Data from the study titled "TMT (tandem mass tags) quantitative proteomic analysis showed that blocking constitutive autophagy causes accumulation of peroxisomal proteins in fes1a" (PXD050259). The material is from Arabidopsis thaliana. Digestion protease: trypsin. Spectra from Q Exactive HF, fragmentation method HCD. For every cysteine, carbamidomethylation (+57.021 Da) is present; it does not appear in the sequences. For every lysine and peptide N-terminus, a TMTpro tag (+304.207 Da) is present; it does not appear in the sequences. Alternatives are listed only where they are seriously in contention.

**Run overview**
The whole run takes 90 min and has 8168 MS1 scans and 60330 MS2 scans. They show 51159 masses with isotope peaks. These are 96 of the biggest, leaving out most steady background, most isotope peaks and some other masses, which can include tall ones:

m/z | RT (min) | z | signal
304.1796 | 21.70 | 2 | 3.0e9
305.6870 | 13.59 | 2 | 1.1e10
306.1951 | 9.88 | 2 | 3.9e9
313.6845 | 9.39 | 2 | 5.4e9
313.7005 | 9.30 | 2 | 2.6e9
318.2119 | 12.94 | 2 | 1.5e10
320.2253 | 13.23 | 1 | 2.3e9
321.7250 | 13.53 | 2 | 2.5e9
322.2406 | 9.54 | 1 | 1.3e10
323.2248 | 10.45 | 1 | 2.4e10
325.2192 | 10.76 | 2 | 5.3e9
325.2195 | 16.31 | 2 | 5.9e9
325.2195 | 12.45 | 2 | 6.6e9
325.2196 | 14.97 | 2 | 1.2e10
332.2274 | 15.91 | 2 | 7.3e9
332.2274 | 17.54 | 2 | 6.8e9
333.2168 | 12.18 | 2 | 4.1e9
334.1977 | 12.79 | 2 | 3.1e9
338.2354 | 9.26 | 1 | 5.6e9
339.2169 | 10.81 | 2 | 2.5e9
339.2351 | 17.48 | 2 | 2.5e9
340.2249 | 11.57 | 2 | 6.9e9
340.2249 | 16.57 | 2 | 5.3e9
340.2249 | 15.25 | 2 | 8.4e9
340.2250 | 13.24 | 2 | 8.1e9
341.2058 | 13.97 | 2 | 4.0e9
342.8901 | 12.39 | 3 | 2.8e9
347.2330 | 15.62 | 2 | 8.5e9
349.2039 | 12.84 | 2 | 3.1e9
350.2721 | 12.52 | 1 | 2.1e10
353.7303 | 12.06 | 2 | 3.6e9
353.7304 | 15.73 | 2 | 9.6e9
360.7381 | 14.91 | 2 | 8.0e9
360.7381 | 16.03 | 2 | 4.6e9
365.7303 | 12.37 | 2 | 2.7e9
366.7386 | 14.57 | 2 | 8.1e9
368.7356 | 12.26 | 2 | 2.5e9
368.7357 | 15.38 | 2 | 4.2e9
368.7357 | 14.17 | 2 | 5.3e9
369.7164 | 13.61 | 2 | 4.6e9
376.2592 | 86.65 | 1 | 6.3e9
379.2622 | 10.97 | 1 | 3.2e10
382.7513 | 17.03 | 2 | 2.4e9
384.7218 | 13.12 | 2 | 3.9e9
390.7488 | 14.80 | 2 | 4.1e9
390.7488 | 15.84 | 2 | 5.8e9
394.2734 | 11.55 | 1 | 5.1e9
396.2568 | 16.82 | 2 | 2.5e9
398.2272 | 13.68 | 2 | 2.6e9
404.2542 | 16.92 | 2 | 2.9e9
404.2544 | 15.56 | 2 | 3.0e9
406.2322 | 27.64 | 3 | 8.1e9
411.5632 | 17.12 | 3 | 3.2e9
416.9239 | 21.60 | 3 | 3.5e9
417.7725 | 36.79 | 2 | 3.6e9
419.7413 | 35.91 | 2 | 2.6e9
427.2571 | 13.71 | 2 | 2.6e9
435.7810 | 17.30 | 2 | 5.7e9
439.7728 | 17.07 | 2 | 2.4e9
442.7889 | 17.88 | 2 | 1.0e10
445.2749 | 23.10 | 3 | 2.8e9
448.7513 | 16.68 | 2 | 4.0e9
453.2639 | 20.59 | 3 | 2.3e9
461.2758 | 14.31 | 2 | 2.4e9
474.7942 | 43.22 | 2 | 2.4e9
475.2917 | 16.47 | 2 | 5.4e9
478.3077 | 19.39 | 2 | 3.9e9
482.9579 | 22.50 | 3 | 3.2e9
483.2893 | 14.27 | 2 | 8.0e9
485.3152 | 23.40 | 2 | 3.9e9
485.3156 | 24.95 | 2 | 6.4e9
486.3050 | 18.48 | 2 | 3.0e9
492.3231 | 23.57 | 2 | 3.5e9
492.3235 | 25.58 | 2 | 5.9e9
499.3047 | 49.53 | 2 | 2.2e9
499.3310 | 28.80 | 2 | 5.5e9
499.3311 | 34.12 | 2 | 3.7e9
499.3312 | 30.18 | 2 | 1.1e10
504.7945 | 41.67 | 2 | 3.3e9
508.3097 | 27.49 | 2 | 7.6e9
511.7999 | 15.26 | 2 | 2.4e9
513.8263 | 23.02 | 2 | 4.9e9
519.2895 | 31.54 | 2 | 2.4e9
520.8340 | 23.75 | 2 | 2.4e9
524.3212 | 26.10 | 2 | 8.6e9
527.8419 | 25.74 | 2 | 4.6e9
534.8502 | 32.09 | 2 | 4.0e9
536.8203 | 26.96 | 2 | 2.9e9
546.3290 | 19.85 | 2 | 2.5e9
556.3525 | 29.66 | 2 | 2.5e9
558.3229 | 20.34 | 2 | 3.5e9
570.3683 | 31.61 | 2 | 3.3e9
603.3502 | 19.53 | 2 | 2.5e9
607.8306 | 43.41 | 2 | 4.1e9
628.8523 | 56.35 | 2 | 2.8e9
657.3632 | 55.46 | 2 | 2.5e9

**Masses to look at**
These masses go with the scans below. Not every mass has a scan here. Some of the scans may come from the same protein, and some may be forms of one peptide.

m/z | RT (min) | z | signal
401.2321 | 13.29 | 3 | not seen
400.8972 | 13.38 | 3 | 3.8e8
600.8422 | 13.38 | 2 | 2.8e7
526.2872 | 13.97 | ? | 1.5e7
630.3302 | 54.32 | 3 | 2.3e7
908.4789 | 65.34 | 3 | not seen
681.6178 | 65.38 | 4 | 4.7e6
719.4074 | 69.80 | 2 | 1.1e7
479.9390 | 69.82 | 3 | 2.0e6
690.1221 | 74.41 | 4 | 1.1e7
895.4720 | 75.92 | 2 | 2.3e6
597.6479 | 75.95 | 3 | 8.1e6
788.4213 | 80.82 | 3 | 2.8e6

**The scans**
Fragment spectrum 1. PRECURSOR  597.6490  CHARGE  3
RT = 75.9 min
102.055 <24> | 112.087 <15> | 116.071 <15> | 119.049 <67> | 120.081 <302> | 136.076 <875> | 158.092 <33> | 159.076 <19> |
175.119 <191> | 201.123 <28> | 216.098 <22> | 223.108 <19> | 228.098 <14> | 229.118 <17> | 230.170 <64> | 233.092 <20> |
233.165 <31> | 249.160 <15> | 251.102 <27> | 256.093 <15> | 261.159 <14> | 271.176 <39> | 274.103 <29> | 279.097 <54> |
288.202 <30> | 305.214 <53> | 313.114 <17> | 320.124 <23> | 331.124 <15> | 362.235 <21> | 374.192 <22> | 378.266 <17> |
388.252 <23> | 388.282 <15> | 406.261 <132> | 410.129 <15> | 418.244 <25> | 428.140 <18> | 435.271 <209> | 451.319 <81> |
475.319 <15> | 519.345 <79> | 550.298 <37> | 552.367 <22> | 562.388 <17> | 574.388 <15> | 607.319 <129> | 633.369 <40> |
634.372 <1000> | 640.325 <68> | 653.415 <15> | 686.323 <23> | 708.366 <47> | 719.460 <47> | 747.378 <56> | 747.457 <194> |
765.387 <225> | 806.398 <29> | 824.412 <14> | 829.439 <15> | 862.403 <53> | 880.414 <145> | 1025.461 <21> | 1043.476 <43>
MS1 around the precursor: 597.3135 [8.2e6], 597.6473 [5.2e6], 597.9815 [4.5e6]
Assignments: b3 634.37, imm Y 136.08, imm F 120.08, y7 765.39, y3 435.27, b4 747.46, y1 175.12, y8 880.41, b1 406.26, y5 607.32, b2 519.35, y7-H2O 747.38, YD internal 279.10, cleaved tag 305.21, y8-H2O 862.40, y6 708.37, a4 719.46, y9 1043.48, y2-NH3 271.18, y4 550.30, y1-NH3 158.09, FL-CO internal 233.17, y2 288.20, DGT internal 274.10, LD-CO internal 201.12, YD-CO internal 251.10, y3-NH3 418.24, GDF internal 320.12, GTG internal 216.10, y7-H2O++ 374.19, y9-H2O 1025.46, GT internal 159.08, LD internal 229.12, a1 378.27, DGT-H2O internal 256.09, DGTG internal 331.12, imm R-NH3 112.09, FL internal 261.16
Proposed peptides:
1. TLDIYDGTGDFLR selected as M+1 - high
From: Presequence protease 1, chloroplastic/mitochondrial (PREP1, Q9LJL3) (or a close relative)

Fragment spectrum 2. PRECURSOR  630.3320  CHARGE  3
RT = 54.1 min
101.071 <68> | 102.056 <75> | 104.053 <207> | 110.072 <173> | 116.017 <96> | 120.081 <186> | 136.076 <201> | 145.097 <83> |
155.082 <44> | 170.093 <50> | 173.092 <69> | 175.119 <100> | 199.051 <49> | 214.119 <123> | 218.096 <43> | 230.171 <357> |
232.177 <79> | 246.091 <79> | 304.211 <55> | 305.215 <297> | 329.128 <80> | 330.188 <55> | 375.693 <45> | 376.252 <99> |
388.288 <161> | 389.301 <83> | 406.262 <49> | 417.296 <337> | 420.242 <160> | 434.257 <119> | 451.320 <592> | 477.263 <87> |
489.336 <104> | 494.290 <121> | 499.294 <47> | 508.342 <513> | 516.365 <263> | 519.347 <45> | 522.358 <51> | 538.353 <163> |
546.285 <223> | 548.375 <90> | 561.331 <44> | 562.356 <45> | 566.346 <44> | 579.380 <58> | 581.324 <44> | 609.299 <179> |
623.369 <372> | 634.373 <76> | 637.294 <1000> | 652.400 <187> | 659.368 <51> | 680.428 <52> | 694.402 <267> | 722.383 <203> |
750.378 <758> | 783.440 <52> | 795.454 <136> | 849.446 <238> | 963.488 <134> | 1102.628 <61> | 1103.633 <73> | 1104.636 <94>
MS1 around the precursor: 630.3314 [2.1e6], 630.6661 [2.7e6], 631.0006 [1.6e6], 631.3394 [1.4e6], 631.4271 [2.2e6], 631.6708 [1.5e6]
Assignments: b3 637.29, b4 750.38, y1 451.32, y2 508.34, y3 623.37, cleaved tag 305.22, y4 694.40, b5 849.45, imm M 104.05, a4 722.38, a3 609.30, b1 420.24, y5 795.45, b6 963.49, VN internal 214.12, b2 477.26, TA-CO internal 145.10, NM internal 246.09, TA internal 173.09, TA-H2O internal 155.08, NM-CO internal 218.10
Proposed peptides:
1. N[+0.9840]GCIVNMTADGK - high
From: Presequence protease 1, chloroplastic/mitochondrial (PREP1, Q9LJL3) (or a close relative)

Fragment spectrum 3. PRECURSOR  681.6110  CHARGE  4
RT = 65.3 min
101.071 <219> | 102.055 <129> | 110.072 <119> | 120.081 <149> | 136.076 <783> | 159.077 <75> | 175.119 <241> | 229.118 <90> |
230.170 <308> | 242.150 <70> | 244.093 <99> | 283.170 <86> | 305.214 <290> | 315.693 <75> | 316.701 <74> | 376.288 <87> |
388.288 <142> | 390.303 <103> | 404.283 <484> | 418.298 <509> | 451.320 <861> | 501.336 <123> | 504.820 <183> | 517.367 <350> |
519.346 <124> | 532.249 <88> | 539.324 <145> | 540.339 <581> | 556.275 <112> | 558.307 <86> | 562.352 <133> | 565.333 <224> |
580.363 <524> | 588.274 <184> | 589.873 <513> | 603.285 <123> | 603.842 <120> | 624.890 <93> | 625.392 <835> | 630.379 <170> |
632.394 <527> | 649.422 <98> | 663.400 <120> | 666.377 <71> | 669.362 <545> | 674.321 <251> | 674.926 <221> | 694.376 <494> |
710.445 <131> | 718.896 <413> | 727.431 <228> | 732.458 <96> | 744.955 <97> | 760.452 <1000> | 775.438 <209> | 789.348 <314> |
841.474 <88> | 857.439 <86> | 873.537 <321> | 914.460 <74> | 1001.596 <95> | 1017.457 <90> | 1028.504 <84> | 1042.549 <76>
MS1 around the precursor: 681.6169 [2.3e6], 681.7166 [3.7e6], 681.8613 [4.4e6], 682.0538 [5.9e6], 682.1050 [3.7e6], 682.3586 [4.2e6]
Assignments: b7++ 625.39, b5++ 540.34, b6++ 589.87, y7 789.35, cleaved tag 305.21, y6 674.32, y1 175.12, b8++ 674.93, b4++ 504.82, b9++ 710.45, imm E 102.06, y5 603.29, b10-H2O++ 744.96, y9 1017.46, y4 532.25, AVA internal 242.15
Proposed peptides:
1. DKGVAVAVASAEDIDAANNER - fairly high
From: Presequence protease 1, chloroplastic/mitochondrial (PREP1, Q9LJL3)
Probably co-isolated: VIDQIQSNNFEK/3 at m/z 681.72, with y1 451.32, b2 517.37, y2 580.36, b3 632.39, y3 727.43, b4 760.45, y4 841.47, b5 873.54, b6 1001.60, y6 1042.55

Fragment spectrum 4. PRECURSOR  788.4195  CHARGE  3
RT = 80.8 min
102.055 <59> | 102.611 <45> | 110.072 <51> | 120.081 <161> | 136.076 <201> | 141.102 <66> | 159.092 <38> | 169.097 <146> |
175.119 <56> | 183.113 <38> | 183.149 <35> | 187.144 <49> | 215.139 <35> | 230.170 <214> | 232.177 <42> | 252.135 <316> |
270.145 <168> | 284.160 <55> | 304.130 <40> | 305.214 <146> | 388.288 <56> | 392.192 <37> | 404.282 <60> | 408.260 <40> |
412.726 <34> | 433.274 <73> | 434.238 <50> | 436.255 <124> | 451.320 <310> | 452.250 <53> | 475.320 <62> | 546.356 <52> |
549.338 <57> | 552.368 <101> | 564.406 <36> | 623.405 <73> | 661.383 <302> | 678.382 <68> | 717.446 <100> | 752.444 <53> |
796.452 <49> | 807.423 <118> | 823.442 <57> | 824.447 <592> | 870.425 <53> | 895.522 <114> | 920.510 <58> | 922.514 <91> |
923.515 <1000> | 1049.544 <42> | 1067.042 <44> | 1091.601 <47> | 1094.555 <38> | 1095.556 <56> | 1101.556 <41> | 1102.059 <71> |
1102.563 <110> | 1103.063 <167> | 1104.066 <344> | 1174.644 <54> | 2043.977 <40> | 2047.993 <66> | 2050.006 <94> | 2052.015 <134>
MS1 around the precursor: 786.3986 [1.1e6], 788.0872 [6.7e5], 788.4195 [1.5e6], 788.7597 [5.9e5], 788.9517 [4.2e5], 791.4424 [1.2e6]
Assignments: -
Proposed peptides: no reliable match

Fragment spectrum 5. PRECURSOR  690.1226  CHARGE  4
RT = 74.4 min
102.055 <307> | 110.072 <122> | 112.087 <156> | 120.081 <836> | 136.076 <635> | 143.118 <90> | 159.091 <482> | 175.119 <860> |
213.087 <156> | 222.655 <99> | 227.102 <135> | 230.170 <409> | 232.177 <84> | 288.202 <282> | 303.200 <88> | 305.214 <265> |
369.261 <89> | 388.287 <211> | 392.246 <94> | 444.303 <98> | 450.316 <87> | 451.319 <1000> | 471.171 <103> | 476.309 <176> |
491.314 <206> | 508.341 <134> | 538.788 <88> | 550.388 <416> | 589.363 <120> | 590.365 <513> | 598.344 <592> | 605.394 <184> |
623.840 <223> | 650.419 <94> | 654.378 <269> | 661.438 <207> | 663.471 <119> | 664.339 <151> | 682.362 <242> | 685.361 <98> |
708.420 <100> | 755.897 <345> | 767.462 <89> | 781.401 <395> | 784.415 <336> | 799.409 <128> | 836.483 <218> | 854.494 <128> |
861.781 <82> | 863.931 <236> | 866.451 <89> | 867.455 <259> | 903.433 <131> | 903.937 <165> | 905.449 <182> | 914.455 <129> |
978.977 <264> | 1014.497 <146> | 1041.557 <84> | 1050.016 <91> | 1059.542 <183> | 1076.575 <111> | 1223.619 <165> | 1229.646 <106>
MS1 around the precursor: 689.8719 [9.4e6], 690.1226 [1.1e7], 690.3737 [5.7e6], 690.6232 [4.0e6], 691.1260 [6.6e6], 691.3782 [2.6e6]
Assignments: y1 175.12, b5++ 598.34, imm W 159.09, y13++ 781.40, b7++ 755.90, b8++ 784.42, imm E 102.06, cleaved tag 305.21, y11++ 623.84, y9-NH3 1059.54, b3++ 476.31, y15++ 13C 903.94, imm R-NH3 112.09, y15++ 903.43, y9 1076.58, y11-NH3 1229.65, y3++ 222.66, y3 444.30, b1++ 369.26, y9++ 538.79
Proposed peptides:
1. KVDEDWEGISSSLEEIRR selected as M+1 - fairly high
From: Presequence protease 1, chloroplastic/mitochondrial (PREP1, Q9LJL3)

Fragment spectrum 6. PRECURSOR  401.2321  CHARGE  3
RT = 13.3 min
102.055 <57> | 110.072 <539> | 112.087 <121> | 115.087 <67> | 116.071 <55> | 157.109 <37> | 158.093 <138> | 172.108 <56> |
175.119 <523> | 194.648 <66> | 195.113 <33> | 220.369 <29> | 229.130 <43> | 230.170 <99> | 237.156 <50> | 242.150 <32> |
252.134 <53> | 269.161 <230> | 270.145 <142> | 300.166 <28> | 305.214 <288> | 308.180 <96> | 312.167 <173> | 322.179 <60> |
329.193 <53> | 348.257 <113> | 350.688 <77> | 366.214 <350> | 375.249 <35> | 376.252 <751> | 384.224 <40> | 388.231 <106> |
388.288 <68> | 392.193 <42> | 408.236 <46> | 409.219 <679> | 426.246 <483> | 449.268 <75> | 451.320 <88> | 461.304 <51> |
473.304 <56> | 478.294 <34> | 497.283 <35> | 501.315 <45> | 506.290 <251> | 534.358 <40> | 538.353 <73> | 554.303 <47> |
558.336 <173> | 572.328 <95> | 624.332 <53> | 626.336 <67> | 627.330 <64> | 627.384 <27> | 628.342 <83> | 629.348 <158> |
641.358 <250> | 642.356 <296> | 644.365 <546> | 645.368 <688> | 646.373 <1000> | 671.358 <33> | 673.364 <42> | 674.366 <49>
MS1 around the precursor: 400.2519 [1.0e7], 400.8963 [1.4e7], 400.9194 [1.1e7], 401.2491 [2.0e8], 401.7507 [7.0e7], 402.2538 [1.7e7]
Assignments: imm H 110.07, y1 175.12, cleaved tag 305.21, b3 506.29, y6 558.34, y1-NH3 158.09, imm R-NH3 112.09, y4 388.23, b5++ 350.69, b2 449.27, b4++ 322.18, y5 501.32, y2-NH3 229.13, y1-H2O 157.11, a3 478.29, GIA internal 242.15, y3-NH3 300.17
Proposed peptides:
1. GSGHGIAAAR selected as M+1 - high
From: Presequence protease 1, chloroplastic/mitochondrial (PREP1, Q9LJL3)

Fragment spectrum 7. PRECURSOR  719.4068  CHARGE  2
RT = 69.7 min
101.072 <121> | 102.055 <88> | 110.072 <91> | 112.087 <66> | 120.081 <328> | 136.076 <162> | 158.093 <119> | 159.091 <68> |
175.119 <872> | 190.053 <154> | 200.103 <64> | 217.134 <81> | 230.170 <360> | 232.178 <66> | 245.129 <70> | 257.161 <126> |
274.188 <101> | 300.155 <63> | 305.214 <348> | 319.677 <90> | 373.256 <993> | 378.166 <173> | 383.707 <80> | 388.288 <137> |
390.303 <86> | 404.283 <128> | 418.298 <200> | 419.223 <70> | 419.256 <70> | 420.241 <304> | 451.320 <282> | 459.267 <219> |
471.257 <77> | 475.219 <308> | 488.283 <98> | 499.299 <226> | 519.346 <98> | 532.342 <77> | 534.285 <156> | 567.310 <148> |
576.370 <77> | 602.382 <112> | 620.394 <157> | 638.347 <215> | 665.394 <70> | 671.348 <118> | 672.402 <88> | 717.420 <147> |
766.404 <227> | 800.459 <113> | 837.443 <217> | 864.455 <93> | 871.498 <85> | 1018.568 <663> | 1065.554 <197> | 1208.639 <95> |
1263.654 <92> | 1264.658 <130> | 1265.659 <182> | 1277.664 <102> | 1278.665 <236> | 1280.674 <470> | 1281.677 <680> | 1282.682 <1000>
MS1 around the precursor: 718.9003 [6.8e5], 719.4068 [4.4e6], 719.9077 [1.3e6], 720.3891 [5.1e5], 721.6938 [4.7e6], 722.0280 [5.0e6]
Assignments: y3 373.26, y1 175.12, y9 1018.57, cleaved tag 305.21, imm F 120.08, b1 420.24, b4 766.40, b5 837.44, b3 638.35, b7 1065.55, b2 567.31, y2-NH3 257.16, imm Q 101.07, y1-NH3 158.09, y7 800.46, y2 274.19, y4 488.28, y6 672.40, y8 871.50, y4-NH3 471.26, imm R-NH3 112.09, AID internal 300.16
Proposed peptides:
1. DFAQAIDVVR - high
From: Presequence protease 1, chloroplastic/mitochondrial (PREP1, Q9LJL3)

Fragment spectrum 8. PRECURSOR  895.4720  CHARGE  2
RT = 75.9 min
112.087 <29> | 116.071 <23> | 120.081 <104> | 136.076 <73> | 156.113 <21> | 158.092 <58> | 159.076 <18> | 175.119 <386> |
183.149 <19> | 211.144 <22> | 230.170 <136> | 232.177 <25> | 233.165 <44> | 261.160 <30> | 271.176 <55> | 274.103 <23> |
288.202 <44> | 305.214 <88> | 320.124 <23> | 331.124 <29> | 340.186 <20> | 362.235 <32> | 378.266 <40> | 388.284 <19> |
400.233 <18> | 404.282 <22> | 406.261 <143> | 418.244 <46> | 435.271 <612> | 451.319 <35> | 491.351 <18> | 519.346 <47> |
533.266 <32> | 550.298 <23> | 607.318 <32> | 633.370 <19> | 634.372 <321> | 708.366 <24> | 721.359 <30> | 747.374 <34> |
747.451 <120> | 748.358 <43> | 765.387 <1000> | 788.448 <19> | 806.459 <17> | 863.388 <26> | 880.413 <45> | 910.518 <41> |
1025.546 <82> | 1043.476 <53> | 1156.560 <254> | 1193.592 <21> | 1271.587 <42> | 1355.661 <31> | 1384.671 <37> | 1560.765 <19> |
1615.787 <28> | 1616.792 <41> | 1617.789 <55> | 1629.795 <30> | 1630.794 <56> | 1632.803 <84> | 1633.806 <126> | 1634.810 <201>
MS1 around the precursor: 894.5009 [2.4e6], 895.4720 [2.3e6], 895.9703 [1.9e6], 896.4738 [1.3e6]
Assignments: y7 765.39, y3 435.27, y1 175.12, b3 634.37, y10 1156.56, b1 406.26, b4 747.45, imm F 120.08, cleaved tag 305.21, b6 1025.55, imm Y 136.08, y1-NH3 158.09, y2-NH3 271.18, y9 1043.48, b2 519.35, y3-NH3 418.24, y8 880.41, y2 288.20, FL-CO internal 233.17, y7-NH3 748.36, y11 1271.59, b5 910.52, a1 378.27, y12 1384.67, y7-H2O 747.37, y5 607.32, y4-NH3 533.27, b10 1355.66, FL internal 261.16, imm R-NH3 112.09, DGTG internal 331.12, y8-NH3 863.39, y6 708.37, y4 550.30, DGT internal 274.10, GDF internal 320.12, a2 491.35, GT internal 159.08
Proposed peptides:
1. TLDIYDGTGDFLR - high
From: Presequence protease 1, chloroplastic/mitochondrial (PREP1, Q9LJL3) (or a close relative)

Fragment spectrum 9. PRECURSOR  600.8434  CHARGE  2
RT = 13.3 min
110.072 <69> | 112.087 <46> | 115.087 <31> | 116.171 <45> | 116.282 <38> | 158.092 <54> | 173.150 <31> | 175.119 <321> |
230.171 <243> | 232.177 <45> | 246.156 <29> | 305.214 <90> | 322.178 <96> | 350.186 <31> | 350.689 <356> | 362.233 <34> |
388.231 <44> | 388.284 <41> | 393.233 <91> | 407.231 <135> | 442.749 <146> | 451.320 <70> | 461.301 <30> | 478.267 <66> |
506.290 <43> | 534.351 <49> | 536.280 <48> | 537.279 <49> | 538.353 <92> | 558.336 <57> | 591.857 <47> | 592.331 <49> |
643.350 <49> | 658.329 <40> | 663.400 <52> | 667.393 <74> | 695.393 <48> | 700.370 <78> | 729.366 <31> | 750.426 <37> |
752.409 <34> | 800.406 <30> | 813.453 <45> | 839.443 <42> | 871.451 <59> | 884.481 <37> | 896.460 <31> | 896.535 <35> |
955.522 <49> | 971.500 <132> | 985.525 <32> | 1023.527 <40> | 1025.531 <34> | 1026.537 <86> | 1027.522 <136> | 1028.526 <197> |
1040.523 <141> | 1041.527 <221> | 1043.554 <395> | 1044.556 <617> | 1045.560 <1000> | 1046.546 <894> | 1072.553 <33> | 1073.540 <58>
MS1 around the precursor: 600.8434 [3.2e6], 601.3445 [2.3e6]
Assignments: b5++ 350.69, y1 175.12, b7++ 442.75, b6++ 407.23, cleaved tag 305.21, b5 700.37, imm H 110.07, b8++ 478.27, y6 558.34, y1-NH3 158.09, b8 955.52, b4 643.35, precursor-NH3++ 592.33, y7 695.39, imm R-NH3 112.09, b6 813.45, y4 388.23, b3 506.29, y9 839.44, b7 884.48, b1 362.23, y8 752.41, y2 246.16
Proposed peptides:
1. GSGHGIAAAR - high
From: Presequence protease 1, chloroplastic/mitochondrial (PREP1, Q9LJL3)

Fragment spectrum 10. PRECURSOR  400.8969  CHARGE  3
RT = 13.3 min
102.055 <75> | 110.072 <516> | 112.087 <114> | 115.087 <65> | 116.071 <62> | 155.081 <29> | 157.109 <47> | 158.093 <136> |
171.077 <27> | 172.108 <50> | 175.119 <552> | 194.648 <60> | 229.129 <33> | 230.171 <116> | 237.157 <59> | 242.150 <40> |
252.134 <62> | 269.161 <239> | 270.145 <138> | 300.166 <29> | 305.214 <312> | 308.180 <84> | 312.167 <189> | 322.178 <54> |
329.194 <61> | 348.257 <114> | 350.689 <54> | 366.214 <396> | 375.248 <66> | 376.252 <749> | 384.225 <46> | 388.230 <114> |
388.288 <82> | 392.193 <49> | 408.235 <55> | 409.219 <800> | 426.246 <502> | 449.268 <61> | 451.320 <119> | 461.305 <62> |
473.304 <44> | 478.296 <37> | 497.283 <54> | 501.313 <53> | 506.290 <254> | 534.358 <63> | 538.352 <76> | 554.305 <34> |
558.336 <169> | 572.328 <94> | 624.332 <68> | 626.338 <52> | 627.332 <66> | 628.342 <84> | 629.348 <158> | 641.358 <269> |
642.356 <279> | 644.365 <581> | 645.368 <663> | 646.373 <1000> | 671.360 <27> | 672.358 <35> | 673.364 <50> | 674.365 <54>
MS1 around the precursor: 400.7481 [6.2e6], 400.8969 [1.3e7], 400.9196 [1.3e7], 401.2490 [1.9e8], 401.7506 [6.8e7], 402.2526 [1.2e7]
The same neutral mass as scan 9, in a different charge state and at about the same time. Recurring here: that scan's b3, b5++, y1, y4 and y6.
Assignments: y1 175.12, imm H 110.07, cleaved tag 305.21, b3 506.29, y6 558.34, y1-NH3 158.09, imm R-NH3 112.09, y4 388.23, b2 449.27, b5++ 350.69, b4++ 322.18, y5 501.31, y1-H2O 157.11, a3 478.30, y2-NH3 229.13, y3-NH3 300.17
Proposed peptides:
1. GSGHGIAAAR - high
From: Presequence protease 1, chloroplastic/mitochondrial (PREP1, Q9LJL3)

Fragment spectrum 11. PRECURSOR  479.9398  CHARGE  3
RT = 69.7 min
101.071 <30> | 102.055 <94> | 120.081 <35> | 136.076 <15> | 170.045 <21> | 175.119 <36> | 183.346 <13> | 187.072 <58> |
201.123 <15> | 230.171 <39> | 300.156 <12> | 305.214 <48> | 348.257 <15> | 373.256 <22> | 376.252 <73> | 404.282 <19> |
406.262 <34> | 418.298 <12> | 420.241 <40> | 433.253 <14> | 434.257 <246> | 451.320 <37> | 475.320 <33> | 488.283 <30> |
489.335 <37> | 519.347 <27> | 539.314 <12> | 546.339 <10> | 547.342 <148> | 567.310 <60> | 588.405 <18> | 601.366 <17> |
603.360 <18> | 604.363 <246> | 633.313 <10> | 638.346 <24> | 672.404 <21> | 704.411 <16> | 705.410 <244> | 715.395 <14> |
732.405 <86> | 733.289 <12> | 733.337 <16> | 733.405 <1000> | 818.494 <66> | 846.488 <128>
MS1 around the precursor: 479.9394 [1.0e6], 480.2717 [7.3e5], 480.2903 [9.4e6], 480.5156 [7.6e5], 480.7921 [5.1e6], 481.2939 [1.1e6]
Same neutral mass as scan 7, in a different charge state and at about the same time. The peaks in common include that scan's b1, b2, b3, y1, y3, y4 and y6.
Assignments: b2 567.31, cleaved tag 305.21, b1 420.24, y1 175.12, imm F 120.08, imm Q 101.07, y4 488.28, b3 638.35, y3 373.26, y6 672.40, y5 601.37, a2 539.31
Proposed peptides:
1. DFAQAIDVVR - fairly high
From: Presequence protease 1, chloroplastic/mitochondrial (PREP1, Q9LJL3)

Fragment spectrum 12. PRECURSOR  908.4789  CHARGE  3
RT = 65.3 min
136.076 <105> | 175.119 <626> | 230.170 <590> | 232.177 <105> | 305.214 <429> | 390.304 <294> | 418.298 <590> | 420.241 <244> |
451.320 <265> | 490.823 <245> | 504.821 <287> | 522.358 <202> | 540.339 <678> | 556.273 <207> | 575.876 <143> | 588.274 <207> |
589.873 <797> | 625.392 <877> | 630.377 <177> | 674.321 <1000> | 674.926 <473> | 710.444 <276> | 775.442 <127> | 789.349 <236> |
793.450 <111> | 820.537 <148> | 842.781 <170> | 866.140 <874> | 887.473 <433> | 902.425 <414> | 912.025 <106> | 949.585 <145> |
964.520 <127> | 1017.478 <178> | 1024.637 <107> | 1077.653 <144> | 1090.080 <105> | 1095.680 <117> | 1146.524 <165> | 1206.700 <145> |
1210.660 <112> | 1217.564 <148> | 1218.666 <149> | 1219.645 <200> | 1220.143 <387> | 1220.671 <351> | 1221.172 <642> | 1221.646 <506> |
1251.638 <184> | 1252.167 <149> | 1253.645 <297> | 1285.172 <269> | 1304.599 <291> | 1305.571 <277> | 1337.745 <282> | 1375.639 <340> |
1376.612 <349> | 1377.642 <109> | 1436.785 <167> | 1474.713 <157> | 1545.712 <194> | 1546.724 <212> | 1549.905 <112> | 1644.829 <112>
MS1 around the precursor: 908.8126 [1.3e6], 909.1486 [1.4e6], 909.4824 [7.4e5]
Same neutral mass as scan 3, at another charge and at about the same time. Recurring here: that scan's b5++, b6++, b7++, b8++, b9++, y1, y6 and y7.
Assignments: y6 674.32, b7++ 625.39, b6++ 589.87, b5++ 540.34, y1 175.12, b8++ 674.93, cleaved tag 305.21, y8 902.43, b4++ 504.82, b9++ 710.44, b1 420.24, y7 789.35, y15 13C 1546.72, y15 1545.71, b19++ 1210.66
Proposed peptides:
1. DKGVAVAVASAEDIDAANNER - fairly high
From: Presequence protease 1, chloroplastic/mitochondrial (PREP1, Q9LJL3)

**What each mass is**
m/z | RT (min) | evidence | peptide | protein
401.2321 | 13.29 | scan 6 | GSGHGIAAAR selected as M+1 | PREP1
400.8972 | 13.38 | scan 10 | GSGHGIAAAR | PREP1
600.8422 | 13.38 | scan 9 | GSGHGIAAAR | PREP1
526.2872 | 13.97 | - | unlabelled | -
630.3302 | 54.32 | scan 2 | N[+0.9840]GCIVNMTADGK | PREP1 (or a close relative)
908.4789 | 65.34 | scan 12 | DKGVAVAVASAEDIDAANNER | PREP1
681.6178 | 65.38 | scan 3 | DKGVAVAVASAEDIDAANNER | PREP1
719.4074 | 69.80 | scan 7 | DFAQAIDVVR | PREP1
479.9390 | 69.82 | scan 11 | DFAQAIDVVR | PREP1
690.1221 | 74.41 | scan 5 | KVDEDWEGISSSLEEIRR selected as M+1 | PREP1
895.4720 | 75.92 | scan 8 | TLDIYDGTGDFLR | PREP1 (or a close relative)
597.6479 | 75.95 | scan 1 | TLDIYDGTGDFLR selected as M+1 | PREP1 (or a close relative)
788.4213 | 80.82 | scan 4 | unlabelled | -

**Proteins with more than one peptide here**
- Scans 1, 2, 3, 5, 6, 7, 8, 9, 10, 11 and 12: 6 peptides of Presequence protease 1, chloroplastic/mitochondrial (PREP1, Q9LJL3). These scans cover residues 779-788, 818-835, 841-852, 965-977 and 1040-1070 of its 1080 residues. 2 of the peptides could also come from a close relative.